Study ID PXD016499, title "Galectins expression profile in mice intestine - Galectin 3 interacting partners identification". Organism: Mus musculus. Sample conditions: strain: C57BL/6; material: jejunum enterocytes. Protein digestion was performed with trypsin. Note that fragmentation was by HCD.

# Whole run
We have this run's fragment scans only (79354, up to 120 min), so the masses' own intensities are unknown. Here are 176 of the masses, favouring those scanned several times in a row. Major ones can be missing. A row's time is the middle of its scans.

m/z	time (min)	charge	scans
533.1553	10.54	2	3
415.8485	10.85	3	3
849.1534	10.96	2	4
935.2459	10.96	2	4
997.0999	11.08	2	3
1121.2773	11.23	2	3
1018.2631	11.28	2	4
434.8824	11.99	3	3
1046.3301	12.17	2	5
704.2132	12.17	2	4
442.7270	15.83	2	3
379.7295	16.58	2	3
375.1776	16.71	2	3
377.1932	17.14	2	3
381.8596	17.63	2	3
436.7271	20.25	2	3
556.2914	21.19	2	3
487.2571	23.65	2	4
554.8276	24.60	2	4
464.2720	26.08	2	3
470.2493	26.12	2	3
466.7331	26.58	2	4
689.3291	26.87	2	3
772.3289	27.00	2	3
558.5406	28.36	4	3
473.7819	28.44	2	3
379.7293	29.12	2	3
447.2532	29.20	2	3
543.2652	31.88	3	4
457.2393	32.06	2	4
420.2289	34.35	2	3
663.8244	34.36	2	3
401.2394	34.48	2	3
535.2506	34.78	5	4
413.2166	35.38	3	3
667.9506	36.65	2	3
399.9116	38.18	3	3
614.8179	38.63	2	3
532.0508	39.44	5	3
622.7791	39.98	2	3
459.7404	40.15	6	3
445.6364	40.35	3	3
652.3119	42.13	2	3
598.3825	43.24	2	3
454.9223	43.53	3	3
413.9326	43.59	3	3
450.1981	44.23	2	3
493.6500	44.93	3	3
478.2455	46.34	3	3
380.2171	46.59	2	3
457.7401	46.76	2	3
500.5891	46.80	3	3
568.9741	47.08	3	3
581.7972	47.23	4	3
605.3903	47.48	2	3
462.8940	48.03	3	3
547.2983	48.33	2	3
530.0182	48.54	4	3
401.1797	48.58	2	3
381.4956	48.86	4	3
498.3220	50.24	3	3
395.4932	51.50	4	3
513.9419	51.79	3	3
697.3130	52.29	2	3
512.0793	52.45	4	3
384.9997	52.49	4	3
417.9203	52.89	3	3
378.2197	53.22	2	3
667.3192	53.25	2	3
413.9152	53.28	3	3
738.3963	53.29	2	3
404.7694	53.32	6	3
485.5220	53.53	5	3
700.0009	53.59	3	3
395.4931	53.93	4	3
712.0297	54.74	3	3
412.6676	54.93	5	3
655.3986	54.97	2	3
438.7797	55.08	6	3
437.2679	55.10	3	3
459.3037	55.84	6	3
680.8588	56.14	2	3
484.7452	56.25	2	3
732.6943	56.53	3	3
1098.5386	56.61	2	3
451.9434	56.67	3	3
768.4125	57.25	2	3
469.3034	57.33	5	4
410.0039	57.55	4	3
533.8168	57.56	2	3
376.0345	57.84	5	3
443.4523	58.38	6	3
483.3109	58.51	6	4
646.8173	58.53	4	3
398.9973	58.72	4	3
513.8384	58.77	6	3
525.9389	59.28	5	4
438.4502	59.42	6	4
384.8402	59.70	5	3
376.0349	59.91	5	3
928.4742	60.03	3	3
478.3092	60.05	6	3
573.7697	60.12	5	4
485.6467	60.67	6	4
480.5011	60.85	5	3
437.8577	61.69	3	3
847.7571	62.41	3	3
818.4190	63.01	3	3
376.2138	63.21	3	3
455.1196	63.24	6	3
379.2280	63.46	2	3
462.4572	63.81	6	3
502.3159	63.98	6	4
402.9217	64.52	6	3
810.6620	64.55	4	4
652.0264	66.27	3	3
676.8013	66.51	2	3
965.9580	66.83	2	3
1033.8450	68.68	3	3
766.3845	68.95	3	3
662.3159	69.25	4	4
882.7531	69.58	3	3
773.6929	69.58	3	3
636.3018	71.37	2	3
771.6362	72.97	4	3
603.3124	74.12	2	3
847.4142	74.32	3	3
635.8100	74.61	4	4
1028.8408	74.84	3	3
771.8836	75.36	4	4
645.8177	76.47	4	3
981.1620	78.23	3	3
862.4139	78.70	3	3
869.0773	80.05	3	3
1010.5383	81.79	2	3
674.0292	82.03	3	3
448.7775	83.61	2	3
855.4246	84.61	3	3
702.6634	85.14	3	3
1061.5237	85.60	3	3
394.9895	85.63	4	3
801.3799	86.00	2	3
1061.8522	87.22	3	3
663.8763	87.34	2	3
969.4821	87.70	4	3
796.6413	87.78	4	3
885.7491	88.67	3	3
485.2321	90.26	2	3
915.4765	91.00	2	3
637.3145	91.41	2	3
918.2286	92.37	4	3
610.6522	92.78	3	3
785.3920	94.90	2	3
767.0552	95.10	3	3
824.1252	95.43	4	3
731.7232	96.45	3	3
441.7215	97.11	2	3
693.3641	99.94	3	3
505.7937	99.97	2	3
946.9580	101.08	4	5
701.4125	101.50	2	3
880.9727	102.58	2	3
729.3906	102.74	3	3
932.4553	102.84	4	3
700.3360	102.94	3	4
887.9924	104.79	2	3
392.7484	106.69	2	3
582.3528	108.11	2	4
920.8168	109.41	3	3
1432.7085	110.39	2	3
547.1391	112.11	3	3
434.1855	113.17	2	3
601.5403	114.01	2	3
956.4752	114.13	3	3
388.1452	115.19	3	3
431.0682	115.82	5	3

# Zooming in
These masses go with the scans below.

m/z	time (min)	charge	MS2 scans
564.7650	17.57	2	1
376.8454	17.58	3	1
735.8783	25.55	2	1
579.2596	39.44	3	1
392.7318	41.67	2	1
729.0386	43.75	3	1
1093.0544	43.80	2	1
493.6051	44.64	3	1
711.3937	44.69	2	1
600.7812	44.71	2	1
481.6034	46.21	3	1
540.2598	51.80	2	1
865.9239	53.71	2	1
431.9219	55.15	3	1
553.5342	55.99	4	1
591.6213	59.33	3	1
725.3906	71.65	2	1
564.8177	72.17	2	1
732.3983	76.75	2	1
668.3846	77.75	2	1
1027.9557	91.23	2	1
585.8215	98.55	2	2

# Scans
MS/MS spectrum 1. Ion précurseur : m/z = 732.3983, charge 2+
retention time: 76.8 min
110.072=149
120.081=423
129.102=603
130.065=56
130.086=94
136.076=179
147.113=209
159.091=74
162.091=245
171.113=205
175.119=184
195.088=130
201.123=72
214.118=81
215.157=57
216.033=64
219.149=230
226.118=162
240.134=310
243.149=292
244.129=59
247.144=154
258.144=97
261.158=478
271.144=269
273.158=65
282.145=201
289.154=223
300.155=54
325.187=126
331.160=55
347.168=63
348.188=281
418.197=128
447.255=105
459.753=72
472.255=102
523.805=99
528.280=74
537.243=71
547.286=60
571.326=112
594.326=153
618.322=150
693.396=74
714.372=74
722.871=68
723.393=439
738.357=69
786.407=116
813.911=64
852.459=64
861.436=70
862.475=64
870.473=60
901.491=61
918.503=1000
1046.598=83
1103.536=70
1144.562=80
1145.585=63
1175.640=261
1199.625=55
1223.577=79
Explained peaks: 147.113 y1 +K; 261.158 y2 +N; 348.188 y3 +S; 447.255 y4 +V; 594.326 y5 +F; 693.396 y6 +V; 918.503 y8 +PQ; 459.753 y8^2; 1046.598 y9 +K; 523.805 y9^2; 1175.640 y10 +E; 289.154 b2 +[+42.0106]-FV; 418.197 b3 +E; 870.473 b7; 129.102 y1-18; 130.086 y1-17; 244.129 y2-17; 331.160 y3-17; 271.144 b2-18; 528.280 b4-18; 852.459 b7-18; 162.091 a1; 723.393 parent-18^2; 219.149 internal VF-28; 226.118 internal PQ; 240.134 internal EK-18; 247.144 internal VF; 258.144 internal EK; 325.187 internal PQV; 472.255 internal PQVF; 571.326 internal PQVFV; 120.081 immonium F
Call: [+42.0106]-FVEKPQVFVSNK, strong, 85%

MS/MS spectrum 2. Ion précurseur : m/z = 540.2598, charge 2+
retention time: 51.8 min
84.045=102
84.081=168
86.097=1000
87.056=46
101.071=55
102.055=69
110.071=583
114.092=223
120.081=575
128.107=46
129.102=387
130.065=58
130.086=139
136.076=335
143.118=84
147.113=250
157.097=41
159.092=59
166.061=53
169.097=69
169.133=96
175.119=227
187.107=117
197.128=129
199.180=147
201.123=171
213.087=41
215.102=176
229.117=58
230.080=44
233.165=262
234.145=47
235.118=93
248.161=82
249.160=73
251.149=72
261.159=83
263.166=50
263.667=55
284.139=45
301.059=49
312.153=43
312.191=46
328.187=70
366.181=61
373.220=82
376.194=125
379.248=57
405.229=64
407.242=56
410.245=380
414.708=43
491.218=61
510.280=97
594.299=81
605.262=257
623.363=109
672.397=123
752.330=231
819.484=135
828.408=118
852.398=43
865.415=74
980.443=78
Explained peaks: 175.119 y1 +R; 376.194 y3 +SN; 491.218 y4 +D; 605.262 y5 +N; 752.330 y6 +F; 865.415 y7 +L; 980.443 y8 +D; 215.102 b2 +VD; 328.187 b3 +L; 187.107 a2; 86.097 immonium L/I; 87.056 immonium N; 120.081 immonium F
Call: VDLFNDSNR, very strong, 99%

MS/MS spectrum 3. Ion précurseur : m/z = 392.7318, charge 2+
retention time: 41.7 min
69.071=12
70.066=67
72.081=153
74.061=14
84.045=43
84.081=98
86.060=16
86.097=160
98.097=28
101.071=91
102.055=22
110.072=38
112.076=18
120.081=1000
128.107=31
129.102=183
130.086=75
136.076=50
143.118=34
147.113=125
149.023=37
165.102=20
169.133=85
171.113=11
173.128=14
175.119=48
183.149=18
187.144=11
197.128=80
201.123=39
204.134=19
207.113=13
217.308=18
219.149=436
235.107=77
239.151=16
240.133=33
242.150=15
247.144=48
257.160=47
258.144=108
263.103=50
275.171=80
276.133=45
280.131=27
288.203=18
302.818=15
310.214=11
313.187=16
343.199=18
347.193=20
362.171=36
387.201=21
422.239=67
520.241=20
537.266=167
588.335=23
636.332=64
Explained peaks: none
Call: no confident match

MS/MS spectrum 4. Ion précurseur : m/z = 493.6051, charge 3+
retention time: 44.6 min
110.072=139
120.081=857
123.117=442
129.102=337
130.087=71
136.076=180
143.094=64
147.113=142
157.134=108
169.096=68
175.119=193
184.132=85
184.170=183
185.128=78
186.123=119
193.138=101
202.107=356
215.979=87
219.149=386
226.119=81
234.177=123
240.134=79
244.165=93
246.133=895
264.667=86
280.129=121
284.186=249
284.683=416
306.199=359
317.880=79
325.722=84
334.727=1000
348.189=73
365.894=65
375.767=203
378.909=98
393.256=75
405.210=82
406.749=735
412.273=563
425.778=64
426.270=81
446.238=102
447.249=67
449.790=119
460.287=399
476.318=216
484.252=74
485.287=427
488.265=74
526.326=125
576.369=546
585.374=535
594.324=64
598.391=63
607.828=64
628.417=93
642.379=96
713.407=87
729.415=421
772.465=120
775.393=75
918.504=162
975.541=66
Explained peaks: 147.113 y1 +K; 348.189 y3 +SN; 594.324 y5 +FV; 918.504 y8 +PQV; 129.102 y1-18; 130.087 y1-17; 405.210 a3; 120.081 immonium F
Call: [+57.0215]-FVEKPQVFVSNK, very weak, 30%; or FVE[+57.0215]KPQVFVSNK, very weak, 5%
The peaks do not settle the modification site.

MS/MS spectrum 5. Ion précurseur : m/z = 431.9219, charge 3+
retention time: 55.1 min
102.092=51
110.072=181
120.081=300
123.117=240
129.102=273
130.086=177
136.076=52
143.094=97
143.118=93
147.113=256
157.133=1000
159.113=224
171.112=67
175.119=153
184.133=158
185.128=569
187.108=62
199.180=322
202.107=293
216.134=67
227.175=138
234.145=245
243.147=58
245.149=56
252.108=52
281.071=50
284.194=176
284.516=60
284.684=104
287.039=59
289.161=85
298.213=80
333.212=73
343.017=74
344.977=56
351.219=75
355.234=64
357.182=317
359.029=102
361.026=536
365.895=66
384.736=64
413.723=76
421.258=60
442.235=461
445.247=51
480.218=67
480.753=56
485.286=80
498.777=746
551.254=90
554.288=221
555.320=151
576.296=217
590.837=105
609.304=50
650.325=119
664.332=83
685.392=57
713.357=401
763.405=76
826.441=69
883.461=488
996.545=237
Explained peaks: 147.113 y1 +K; 234.145 y2 +S; 333.212 y3 +V; 576.296 y5 +NE; 713.357 y6 +H; 357.182 y6^2; 826.441 y7 +I; 413.723 y7^2; 883.461 y8 +G; 442.235 y8^2; 996.545 y9 +L; 498.777 y9^2; 555.320 y10^2 +I; 590.837 y11^2 +A; 185.128 b2 +LA; 298.213 b3 +I; 129.102 y1-18; 130.086 y1-17; 216.134 y2-18; 157.133 a2; 143.118 internal LG-28; 159.113 internal VS-28; 171.112 internal LG; 187.108 internal VS; 199.180 internal IL-28; 227.175 internal IL; 252.108 internal HN; 284.194 internal ILG; 355.234 internal AILG; 421.258 internal LGIH; 480.218 internal HNEV; 110.072 immonium H
Call: LAILGIHNEVSK, very strong, 99%

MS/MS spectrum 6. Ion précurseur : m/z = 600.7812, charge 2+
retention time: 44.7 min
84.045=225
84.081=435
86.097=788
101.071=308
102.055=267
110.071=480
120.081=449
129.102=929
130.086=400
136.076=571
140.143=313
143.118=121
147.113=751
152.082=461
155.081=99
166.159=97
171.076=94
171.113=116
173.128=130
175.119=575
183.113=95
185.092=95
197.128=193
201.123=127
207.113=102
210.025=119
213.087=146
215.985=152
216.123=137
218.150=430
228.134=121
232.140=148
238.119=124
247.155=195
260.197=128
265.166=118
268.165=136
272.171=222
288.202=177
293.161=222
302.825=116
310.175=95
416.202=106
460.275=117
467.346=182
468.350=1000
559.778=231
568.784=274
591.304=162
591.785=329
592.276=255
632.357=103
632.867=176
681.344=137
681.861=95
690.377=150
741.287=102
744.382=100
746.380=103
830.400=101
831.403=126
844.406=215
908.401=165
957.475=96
Explained peaks: 147.113 y1 +K; 218.150 y2 +A; 460.275 y4 +LE; 908.401 y8; 293.161 b2 +[+42.0106]-HL; 741.287 b6; 129.102 y1-18; 130.086 y1-17; 201.123 y2-17; 844.406 y8-64; 152.082 a1; 265.166 a2; 568.784 parent-64^2; 84.045 immonium E-18; 84.081 immonium K-17; 86.097 immonium L/I; 102.055 immonium E; 110.071 immonium H
Call: [+42.0106]-HLDM[+15.9949]ADLEAK, very weak, 35%

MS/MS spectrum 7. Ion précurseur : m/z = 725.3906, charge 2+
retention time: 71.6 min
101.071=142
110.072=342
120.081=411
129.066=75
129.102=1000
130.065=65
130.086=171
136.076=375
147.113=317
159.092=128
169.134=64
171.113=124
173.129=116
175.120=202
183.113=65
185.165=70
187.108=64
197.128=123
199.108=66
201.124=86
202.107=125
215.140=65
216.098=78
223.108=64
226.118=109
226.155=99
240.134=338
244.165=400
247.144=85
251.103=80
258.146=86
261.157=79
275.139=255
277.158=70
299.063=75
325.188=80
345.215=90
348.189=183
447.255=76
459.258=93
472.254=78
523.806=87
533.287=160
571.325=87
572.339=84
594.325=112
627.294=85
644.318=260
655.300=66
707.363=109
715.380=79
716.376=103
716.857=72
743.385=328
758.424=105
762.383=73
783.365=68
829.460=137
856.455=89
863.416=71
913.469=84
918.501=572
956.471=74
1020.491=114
Compared with scan 1, this peptide measures about 14.02 Da lighter. The peaks in common include that scan's y1, y2, y3, y4, y5, y8 and y9^2. Shifted by that mass: that scan's b2 to 275.139, b7 to 856.455.
Explained peaks: 147.113 y1 +K; 261.157 y2 +N; 348.189 y3 +S; 447.255 y4 +V; 594.325 y5 +F; 918.501 y8 +PQV; 523.806 y9^2 +K; 275.139 b2 +[+27.9949]-FV; 856.455 b7; 129.102 y1-18; 130.086 y1-17; 247.144 a2; 716.376 parent-18^2; 325.188 internal PQV; 472.254 internal PQVF; 571.325 internal PQVFV; 101.071 immonium Q; 120.081 immonium F
Call: [+27.9949]-FVEKPQVFVSNK, strong, 85%

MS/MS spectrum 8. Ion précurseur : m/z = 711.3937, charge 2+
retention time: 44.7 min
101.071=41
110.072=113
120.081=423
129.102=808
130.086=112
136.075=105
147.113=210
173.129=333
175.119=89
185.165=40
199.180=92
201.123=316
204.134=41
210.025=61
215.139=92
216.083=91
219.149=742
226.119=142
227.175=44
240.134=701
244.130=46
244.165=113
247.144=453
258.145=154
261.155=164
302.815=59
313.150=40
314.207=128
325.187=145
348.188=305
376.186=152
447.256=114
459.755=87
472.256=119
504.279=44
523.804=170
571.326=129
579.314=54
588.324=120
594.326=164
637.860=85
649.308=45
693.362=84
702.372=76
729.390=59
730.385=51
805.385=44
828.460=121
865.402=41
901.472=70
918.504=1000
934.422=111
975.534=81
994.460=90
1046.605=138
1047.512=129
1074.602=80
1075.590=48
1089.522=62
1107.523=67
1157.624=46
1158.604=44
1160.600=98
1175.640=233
Against scan 7, the neutral mass is about 27.99 Da lighter. Shared peaks include that scan's y1, y2, y3, y4, y5, y8 and y9^2. Moved by the same mass: scan 7's b2 to 247.144, b7 to 828.460.
Explained peaks: 147.113 y1 +K; 261.155 y2 +N; 348.188 y3 +S; 447.256 y4 +V; 594.326 y5 +F; 918.504 y8 +PQV; 459.755 y8^2; 1046.605 y9 +K; 523.804 y9^2; 1175.640 y10 +E; 588.324 y10^2; 637.860 y11^2 +V; 247.144 b2 +FV; 376.186 b3 +E; 504.279 b4 +K; 729.390 b6 +PQ; 828.460 b7 +V; 975.534 b8 +F; 1074.602 b9 +V; 129.102 y1-18; 130.086 y1-17; 244.130 y2-17; 901.472 y8-17; 1157.624 y10-18; 1158.604 y10-17; 579.314 y10-18^2; 219.149 a2; 226.119 internal PQ; 240.134 internal EK-18; 258.145 internal EK; 325.187 internal PQV; 472.256 internal PQVF; 571.326 internal PQVFV; 101.071 immonium Q; 120.081 immonium F
Call: FVEKPQVFVSNK, very strong, 99%

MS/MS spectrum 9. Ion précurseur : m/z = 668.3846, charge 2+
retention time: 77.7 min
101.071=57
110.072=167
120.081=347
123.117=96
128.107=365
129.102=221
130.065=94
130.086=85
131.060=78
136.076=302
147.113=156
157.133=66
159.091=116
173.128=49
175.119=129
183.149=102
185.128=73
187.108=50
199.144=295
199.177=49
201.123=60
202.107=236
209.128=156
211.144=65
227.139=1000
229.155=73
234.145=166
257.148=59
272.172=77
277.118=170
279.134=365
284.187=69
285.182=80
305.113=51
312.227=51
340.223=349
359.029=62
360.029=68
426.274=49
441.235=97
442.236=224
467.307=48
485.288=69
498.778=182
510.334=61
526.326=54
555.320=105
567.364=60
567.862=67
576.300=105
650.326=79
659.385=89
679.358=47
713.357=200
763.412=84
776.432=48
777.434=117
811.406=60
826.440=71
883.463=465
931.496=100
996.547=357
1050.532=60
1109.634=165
Relative to scan 5, the neutral mass is about 42.01 Da heavier. The peaks in common include scan 5's y5, y6, y7, y8, y8^2, y9, y9^2 and y10^2. Shifted by that mass: that scan's b2 to 227.139, b3 to 340.223.
Explained peaks: 147.113 y1 +K; 234.145 y2 +S; 576.300 y5 +NEV; 713.357 y6 +H; 826.440 y7 +I; 883.463 y8 +G; 442.236 y8^2; 996.547 y9 +L; 498.778 y9^2; 1109.634 y10 +I; 555.320 y10^2; 227.139 b2 +[+42.0106]-LA; 340.223 b3 +I; 510.334 b5 +LG; 129.102 y1-18; 130.086 y1-17; 209.128 b2-18; 128.107 a1; 199.144 a2; 312.227 a3; 659.385 parent-18^2; 157.133 internal AI-28; 185.128 internal AI; 187.108 internal VS; 110.072 immonium H
Call: [+42.0106]-LAILGIHNEVSK, moderate, 75%

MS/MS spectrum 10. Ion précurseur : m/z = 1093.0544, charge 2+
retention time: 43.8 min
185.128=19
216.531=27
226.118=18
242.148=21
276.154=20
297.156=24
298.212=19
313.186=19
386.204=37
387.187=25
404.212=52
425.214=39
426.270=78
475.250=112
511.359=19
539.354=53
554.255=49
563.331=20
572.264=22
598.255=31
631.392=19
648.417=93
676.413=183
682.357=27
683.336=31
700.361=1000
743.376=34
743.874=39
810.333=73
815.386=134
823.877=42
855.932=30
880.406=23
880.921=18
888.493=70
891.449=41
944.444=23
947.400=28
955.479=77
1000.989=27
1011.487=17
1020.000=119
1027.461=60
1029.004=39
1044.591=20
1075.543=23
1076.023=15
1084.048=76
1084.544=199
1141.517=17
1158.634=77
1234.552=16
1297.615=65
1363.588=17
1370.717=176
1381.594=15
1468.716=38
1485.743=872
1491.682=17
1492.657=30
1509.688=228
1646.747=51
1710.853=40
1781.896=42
Explained peaks: 276.154 y2 +EK; 404.212 y3 +Q; 475.250 y4 +A; 700.361 y6 +PQ; 815.386 y7 +D; 1027.461 y9 +PD; 1141.517 y10 +N; 1297.615 y11 +R; 1509.688 y13 +PD; 1646.747 y14 +H; 823.877 y14^2; 944.444 y16^2 +QL; 1000.989 y17^2 +L; 185.128 b2 +LA; 298.212 b3 +L; 426.270 b4 +Q; 539.354 b5 +L; 676.413 b6 +H; 888.493 b8 +PD; 1044.591 b9 +R; 1158.634 b10 +N; 1370.717 b12 +PD; 1485.743 b13 +D; 743.376 b13^2; 1710.853 b15 +PQ; 855.932 b15^2; 1781.896 b16 +A; 891.449 b16^2; 955.479 b17^2 +Q; 1020.000 b18^2 +E; 386.204 y3-18; 387.187 y3-17; 682.357 y6-18; 683.336 y6-17; 1491.682 y13-18; 1492.657 y13-17; 1468.716 b13-17; 1011.487 b18-17^2; 511.359 a5; 648.417 a6; 1084.048 parent-18^2; 1084.544 parent-17^2; 226.118 internal PQ; 242.148 internal LQ; 297.156 internal PQA; 313.186 internal ALQ; 425.214 internal PQAQ; 554.255 internal PQAQE; 743.874 b13^2 isotope
Call: LALQLHPDRNPDDPQAQEK, very strong, 99%

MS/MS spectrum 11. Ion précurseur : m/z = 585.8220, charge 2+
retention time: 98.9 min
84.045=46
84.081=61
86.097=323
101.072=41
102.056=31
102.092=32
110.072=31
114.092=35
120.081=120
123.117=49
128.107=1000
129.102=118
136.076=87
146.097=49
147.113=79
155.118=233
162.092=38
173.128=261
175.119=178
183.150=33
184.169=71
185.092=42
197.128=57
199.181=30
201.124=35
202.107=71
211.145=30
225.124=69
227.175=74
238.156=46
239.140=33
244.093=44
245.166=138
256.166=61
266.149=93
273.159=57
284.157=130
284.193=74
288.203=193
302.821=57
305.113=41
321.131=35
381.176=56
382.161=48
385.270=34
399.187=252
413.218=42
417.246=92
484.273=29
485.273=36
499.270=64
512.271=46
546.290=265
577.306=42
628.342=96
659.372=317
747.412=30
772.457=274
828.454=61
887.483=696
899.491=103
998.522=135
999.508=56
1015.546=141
Explained peaks: 175.119 y1 +R; 288.203 y2 +I; 417.246 y3 +E; 546.290 y4 +E; 659.372 y5 +I; 772.457 y6 +L; 887.483 y7 +D; 1015.546 y8 +Q; 284.157 b2 +[+42.0106]-LQ; 399.187 b3 +D; 512.271 b4 +L; 998.522 y8-17; 499.270 y8-18^2; 266.149 b2-18; 381.176 b3-18; 382.161 b3-17; 128.107 a1; 256.166 a2; 577.306 parent-17^2; 199.181 internal LI-28; 227.175 internal LI; 244.093 internal QD; 84.045 immonium E-18; 86.097 immonium L/I; 101.072 immonium Q; 102.056 immonium E
Call: [+42.0106]-LQDLIEEIR, moderate, 80%

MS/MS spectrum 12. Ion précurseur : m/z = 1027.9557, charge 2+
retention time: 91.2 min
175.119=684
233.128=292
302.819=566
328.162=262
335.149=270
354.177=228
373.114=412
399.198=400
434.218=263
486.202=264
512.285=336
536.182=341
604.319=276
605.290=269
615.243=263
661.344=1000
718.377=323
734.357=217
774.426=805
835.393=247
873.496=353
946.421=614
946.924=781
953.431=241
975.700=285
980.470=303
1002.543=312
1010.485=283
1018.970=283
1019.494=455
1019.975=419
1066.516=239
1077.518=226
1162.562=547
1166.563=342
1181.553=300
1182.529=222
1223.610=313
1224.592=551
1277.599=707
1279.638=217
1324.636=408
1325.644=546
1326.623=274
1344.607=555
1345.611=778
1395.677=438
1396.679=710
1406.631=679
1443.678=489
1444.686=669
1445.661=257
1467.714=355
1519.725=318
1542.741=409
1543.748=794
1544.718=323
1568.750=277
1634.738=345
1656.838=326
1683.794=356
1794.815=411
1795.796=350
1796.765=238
Explained peaks: 175.119 y1 +R; 335.149 y2 +C[+57.0215]; 434.218 y3 +V; 604.319 y5 +GL; 661.344 y6 +G; 774.426 y7 +L; 873.496 y8 +V; 1002.543 y9 +E; 1162.562 y10 +C[+57.0215]; 1277.599 y11 +D; 1406.631 y12 +E; 1519.725 y13 +L; 1634.738 y14 +D; 946.421 y16^2 +PC[+57.0215]; 536.182 b4; 233.128 a2; 373.114 internal PC[+57.0215]D; 486.202 internal PC[+57.0215]DL; 615.243 internal PC[+57.0215]DLE; 946.924 y16^2 isotope
Call: YPC[+57.0215]DLEDC[+57.0215]EVLGGLVC[+57.0215]R, very strong, 99%

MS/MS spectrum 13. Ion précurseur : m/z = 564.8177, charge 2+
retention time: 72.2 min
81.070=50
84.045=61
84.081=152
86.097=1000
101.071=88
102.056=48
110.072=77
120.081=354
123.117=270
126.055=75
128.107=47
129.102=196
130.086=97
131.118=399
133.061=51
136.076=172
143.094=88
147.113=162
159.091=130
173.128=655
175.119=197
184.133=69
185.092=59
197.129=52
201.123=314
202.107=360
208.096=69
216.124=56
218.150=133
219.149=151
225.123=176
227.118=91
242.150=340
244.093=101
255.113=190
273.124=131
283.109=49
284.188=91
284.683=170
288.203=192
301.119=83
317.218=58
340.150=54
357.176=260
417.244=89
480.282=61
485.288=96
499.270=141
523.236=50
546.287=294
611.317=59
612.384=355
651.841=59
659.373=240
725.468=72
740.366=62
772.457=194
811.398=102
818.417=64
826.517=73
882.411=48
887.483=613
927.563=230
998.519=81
Explained peaks: 175.119 y1 +R; 288.203 y2 +I; 417.244 y3 +E; 546.287 y4 +E; 659.373 y5 +I; 772.457 y6 +L; 887.483 y7 +D; 242.150 b2 +LQ; 357.176 b3 +D; 998.519 y8-17; 499.270 y8-18^2; 225.123 b2-17; 340.150 b3-17; 84.045 immonium E-18; 86.097 immonium L/I; 101.071 immonium Q; 102.056 immonium E
Call: LQDLIEEIR, very strong, 99%

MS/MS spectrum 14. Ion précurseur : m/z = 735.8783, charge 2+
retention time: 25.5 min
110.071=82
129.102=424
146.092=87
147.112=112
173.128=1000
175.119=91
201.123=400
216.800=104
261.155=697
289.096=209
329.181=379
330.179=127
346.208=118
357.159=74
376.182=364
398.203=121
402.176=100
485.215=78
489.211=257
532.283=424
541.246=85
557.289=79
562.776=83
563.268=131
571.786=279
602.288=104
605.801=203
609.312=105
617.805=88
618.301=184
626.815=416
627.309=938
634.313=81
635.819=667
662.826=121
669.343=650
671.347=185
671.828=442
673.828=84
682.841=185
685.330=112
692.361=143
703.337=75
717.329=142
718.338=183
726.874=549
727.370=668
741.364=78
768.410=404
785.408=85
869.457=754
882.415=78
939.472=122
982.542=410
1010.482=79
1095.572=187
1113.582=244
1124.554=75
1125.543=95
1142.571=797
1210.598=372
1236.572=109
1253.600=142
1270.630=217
Explained peaks: 147.112 y1 +K; 261.155 y3 +GG; 376.182 y4 +N[+0.9840]; 532.283 y5 +R; 669.343 y6 +H; 768.410 y7 +V; 869.457 y8 +T; 982.542 y9 +L; 1142.571 y10 +C[+57.0215]; 571.786 y10^2; 1270.630 y11 +Q; 635.819 y11^2; 692.361 y12^2 +I; 201.123 b2 +SI; 329.181 b3 +Q; 489.211 b4 +C[+57.0215]; 703.337 b6 +LT; 939.472 b8 +VH; 1095.572 b9 +R; 1210.598 b10 +N[+0.9840]; 605.801 b10^2; 634.313 b11^2 +G; 662.826 b12^2 +G; 129.102 y1-18; 1124.554 y10-18; 1125.543 y10-17; 1253.600 y11-17; 626.815 y11-18^2; 627.309 y11-17^2; 685.330 b6-18; 173.128 a2; 726.874 parent-18^2; 727.370 parent-17^2; 289.096 internal QC[+57.0215]; 402.176 internal IQC[+57.0215]; 110.071 immonium H
Call: SIQC[+57.0215]LTVHRN[+0.9840]GGK, very strong, 99%

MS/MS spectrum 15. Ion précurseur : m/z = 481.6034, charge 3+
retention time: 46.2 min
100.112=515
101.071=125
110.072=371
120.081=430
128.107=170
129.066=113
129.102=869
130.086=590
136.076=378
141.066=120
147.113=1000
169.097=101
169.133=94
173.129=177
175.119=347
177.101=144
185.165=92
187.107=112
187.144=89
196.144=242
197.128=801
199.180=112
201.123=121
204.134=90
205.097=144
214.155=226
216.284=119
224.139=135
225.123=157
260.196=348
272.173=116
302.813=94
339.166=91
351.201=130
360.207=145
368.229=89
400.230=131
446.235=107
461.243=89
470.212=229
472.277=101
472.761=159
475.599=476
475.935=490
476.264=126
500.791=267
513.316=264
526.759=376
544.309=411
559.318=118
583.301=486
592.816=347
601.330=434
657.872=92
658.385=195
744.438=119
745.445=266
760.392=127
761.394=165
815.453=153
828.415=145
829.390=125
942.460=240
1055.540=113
Explained peaks: 147.113 y1 +K; 260.196 y2 +I; 187.144 y3^2 +L; 472.277 y8^2; 500.791 y9^2 +G; 544.309 y10^2 +S; 601.330 y11^2 +N; 657.872 y12^2 +L; 129.102 y1-18; 130.086 y1-17; 592.816 y11-17^2; 224.139 b2-18; 225.123 b2-17; 339.166 b3-17; 470.212 b9-18^2; 526.759 b10-18^2; 583.301 b11-18^2; 101.071 a1; 214.155 a2; 475.599 parent-18^3; 129.066 internal GA; 475.935 parent-18^3 isotope
Call: QLNSGADRDLLIK, very strong, 99%

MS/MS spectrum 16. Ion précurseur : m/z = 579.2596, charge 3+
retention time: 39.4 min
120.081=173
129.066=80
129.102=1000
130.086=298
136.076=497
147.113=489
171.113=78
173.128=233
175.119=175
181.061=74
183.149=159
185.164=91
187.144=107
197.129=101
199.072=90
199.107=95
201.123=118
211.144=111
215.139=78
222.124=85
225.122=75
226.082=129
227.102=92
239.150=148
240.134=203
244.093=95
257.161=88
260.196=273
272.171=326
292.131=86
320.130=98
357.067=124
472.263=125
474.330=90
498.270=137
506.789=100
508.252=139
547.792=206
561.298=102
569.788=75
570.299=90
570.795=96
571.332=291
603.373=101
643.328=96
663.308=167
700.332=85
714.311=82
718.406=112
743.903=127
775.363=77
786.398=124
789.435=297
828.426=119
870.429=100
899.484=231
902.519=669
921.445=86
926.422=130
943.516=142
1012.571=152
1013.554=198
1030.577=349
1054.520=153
Explained peaks: 147.113 y1 +K; 700.332 y5; 926.422 y7 +PE; 257.161 b3 +KAG; 663.308 b6 +YQD; 129.102 y1-18; 130.086 y1-17; 239.150 b3-18; 240.134 b3-17; 120.081 b3-18^2; 292.131 internal AGY; 136.076 immonium Y
Call: KAGYQDM[+15.9949]PEYENFK, strong, 90%
Probable second peptide in the scan: KQLADETLLK (2+, m/z 579.84): 260.196 y2; 474.330 y4; 603.373 y5; 786.398 b7; 789.435 y7; 899.484 b8; 902.519 y8; 1012.571 b9; 1030.577 y9

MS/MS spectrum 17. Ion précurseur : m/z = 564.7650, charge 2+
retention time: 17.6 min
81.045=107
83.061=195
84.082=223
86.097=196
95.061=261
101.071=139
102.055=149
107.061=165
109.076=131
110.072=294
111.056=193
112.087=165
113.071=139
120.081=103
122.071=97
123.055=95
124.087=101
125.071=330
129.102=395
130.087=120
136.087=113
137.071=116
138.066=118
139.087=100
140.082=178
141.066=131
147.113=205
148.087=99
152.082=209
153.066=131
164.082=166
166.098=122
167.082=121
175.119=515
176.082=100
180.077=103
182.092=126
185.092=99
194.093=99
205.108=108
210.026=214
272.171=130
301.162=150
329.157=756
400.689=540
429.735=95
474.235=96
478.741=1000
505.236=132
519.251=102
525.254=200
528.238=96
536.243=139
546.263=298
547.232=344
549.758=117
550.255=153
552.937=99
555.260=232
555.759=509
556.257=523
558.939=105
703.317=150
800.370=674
Explained peaks: 175.119 y1 +R; 703.317 y6; 800.370 y7 +P; 400.689 y7^2; 478.741 y8^2 +R; 329.157 b3 +GDR; 301.162 a3; 555.759 parent-18^2; 556.257 parent-17^2; 112.087 immonium R-17
Call: GDRPPC[+57.0215]SPSR, very strong, 98%

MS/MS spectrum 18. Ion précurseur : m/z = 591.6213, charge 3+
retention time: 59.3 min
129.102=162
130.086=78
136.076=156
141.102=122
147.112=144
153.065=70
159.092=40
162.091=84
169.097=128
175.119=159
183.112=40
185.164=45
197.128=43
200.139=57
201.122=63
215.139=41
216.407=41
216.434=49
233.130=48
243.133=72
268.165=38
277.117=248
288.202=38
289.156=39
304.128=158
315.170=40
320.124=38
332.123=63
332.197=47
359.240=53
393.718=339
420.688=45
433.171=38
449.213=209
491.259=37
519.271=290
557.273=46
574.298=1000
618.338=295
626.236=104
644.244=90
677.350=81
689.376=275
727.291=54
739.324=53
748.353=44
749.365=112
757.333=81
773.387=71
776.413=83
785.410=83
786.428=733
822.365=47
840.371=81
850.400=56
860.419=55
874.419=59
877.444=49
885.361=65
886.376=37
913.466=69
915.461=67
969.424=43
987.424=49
Explained peaks: 175.119 y1 +R; 288.202 y2 +L; 359.240 y3 +A; 519.271 y4 +C[+57.0215]; 618.338 y5 +V; 689.376 y6 +A; 786.428 y7 +P; 393.718 y7^2; 915.461 y8 +E; 644.244 b6; 757.333 b7 +I; 987.424 b9 +TE; 153.065 b2-18; 626.236 b6-18; 739.324 b7-18; 840.371 b8-18; 420.688 b8-18^2; 969.424 b9-18; 268.165 internal PAV
Call: [+42.0106]-AGDKDDITEPAVC[+57.0215]ALR, strong, 90%

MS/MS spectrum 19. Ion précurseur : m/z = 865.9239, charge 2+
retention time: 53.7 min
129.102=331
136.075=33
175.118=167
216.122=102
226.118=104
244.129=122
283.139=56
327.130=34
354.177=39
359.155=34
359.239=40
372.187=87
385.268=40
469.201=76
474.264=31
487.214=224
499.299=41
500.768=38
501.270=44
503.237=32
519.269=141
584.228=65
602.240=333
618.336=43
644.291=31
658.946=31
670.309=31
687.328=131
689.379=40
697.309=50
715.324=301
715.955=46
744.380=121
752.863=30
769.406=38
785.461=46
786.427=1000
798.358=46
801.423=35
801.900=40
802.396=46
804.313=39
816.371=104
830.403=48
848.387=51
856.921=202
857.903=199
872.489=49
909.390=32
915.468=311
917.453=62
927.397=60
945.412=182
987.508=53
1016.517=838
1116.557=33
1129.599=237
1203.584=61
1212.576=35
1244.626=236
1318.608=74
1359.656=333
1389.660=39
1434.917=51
Compared with scan 18, the neutral mass is about 42.01 Da lighter. Shared peaks include scan 18's y1, y3, y4, y5, y6, y7 and y8. Moved by the same mass: that scan's b6 to 602.240, b7 to 715.324, b9 to 945.412.
Explained peaks: 175.118 y1 +R; 359.239 y3 +AL; 519.269 y4 +C[+57.0215]; 618.336 y5 +V; 689.379 y6 +A; 786.427 y7 +P; 915.468 y8 +E; 1016.517 y9 +T; 1129.599 y10 +I; 1244.626 y11 +D; 1359.656 y12 +D; 744.380 y13^2 +K; 830.403 y15^2 +GD; 372.187 b4; 487.214 b5 +D; 602.240 b6 +D; 715.324 b7 +I; 816.371 b8 +T; 945.412 b9 +E; 1212.576 b12 +PAV; 769.406 y7-17; 354.177 b4-18; 469.201 b5-18; 584.228 b6-18; 697.309 b7-18; 798.358 b8-18; 927.397 b9-18; 687.328 a7; 856.921 parent-18^2; 244.129 internal DK; 359.155 internal DKD
Call: AGDKDDITEPAVC[+57.0215]ALR, very strong, 99%

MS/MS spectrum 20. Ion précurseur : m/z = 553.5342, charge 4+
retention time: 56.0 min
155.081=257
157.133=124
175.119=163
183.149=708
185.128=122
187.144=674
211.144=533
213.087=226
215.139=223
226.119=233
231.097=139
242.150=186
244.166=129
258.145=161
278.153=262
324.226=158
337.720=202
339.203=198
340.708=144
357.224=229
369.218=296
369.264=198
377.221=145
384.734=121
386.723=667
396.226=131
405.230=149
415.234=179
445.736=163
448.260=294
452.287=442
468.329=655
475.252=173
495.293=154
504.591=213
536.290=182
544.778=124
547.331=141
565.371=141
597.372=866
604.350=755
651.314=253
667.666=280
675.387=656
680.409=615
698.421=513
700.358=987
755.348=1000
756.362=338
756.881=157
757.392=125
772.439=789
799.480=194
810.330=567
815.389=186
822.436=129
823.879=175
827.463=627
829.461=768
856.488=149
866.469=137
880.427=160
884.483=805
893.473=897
Relative to scan 10, this peptide measures about 26.01 Da heavier. The peaks in common include scan 10's y4, y6, y7 and y14^2. Moved by the same mass: scan 10's b2 to 211.144, b3 to 324.226, b4 to 452.287, b5 to 565.371.
Explained peaks: 475.252 y4; 700.358 y6 +PQ; 815.389 y7 +D; 755.348 y13^2; 823.879 y14^2 +H; 880.427 y15^2 +L; 667.666 y17^3 +LQ; 211.144 b2 +[+26.0157]-LA; 324.226 b3 +L; 452.287 b4 +Q; 565.371 b5 +L; 799.480 b7 +HP; 504.591 b13^3; 258.145 y2-18; 183.149 a2
Call: [+26.0157]-LALQLHPDRNPDDPQAQEK, moderate, 80%

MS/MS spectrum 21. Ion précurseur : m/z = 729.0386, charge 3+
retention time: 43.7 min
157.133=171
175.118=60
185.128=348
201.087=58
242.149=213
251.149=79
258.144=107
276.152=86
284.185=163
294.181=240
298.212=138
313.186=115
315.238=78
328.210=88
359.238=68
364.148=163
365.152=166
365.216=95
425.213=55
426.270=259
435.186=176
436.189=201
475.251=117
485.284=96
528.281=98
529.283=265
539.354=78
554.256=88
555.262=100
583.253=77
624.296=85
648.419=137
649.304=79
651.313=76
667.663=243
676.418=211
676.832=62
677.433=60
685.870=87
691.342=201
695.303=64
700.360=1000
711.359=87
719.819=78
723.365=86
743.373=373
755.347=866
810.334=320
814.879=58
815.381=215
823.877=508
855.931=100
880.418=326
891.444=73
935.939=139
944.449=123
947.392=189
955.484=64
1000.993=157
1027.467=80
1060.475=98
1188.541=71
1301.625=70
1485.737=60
The same neutral mass as scan 10, at another charge and at about the same time. Recurring here: that scan's y2, y4, y6, y7, y9, y14^2, y16^2 and y17^2.
Explained peaks: 276.152 y2 +EK; 475.251 y4 +AQ; 700.360 y6 +PQ; 815.381 y7 +D; 1027.467 y9 +PD; 649.304 y11^2 +RN; 755.347 y13^2 +PD; 823.877 y14^2 +H; 880.418 y15^2 +L; 944.449 y16^2 +Q; 1000.993 y17^2 +L; 667.663 y17^3; 691.342 y18^3 +A; 185.128 b2 +LA; 298.212 b3 +L; 426.270 b4 +Q; 539.354 b5 +L; 676.418 b6 +H; 1485.737 b13; 743.373 b13^2; 855.931 b15^2 +PQ; 891.444 b16^2 +A; 955.484 b17^2 +Q; 258.144 y2-18; 814.879 y14-18^2; 935.939 y16-17^2; 157.133 a2; 648.419 a6; 723.365 parent-17^3; 242.149 internal LQ; 251.149 internal LH; 313.186 internal ALQ; 425.213 internal PQAQ; 554.256 internal PQAQE
Call: LALQLHPDRNPDDPQAQEK, very strong, 99%

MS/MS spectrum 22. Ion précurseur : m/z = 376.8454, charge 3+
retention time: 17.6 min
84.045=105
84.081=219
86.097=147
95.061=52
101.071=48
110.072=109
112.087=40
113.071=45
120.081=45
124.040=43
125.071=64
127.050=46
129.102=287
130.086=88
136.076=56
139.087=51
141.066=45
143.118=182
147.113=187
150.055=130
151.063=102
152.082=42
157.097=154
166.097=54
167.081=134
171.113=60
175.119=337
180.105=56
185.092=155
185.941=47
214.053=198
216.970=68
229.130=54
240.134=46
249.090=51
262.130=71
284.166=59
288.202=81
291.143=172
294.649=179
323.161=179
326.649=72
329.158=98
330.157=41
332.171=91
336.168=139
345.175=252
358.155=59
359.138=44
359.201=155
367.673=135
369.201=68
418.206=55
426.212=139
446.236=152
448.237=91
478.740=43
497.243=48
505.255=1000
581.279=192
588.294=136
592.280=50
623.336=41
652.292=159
The same neutral mass as scan 17, at another charge and at about the same time. The peaks in common include scan 17's b3, y1 and y8^2.
Explained peaks: 175.119 y1 +R; 359.201 y3 +PS; 180.105 y3^2; 446.236 y4 +S; 478.740 y8^2; 329.158 b3 +GDR; 426.212 b4 +P; 262.130 b5^2 +P; 505.255 b5-18; 112.087 immonium R-17
Call: GDRPPC[+57.0215]SPSR, very strong, 99%

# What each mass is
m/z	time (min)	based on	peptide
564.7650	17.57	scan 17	GDRPPC[+57.0215]SPSR
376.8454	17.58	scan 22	GDRPPC[+57.0215]SPSR
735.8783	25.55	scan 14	SIQC[+57.0215]LTVHRN[+0.9840]GGK
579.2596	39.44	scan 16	KAGYQDM[+15.9949]PEYENFK
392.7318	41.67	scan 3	no label
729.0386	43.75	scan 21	LALQLHPDRNPDDPQAQEK
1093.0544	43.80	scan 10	LALQLHPDRNPDDPQAQEK
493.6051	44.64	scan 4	[+57.0215]-FVEKPQVFVSNK (only a guess)
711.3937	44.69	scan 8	FVEKPQVFVSNK
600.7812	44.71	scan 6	[+42.0106]-HLDM[+15.9949]ADLEAK (only a guess)
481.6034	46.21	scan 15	QLNSGADRDLLIK
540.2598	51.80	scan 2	VDLFNDSNR
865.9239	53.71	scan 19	AGDKDDITEPAVC[+57.0215]ALR
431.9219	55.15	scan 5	LAILGIHNEVSK
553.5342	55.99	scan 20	[+26.0157]-LALQLHPDRNPDDPQAQEK (uncertain)
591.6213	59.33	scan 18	[+42.0106]-AGDKDDITEPAVC[+57.0215]ALR
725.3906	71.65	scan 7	[+27.9949]-FVEKPQVFVSNK
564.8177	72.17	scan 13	LQDLIEEIR
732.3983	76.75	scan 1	[+42.0106]-FVEKPQVFVSNK
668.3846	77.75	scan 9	[+42.0106]-LAILGIHNEVSK (uncertain)
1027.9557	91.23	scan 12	YPC[+57.0215]DLEDC[+57.0215]EVLGGLVC[+57.0215]R
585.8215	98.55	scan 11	[+42.0106]-LQDLIEEIR (uncertain)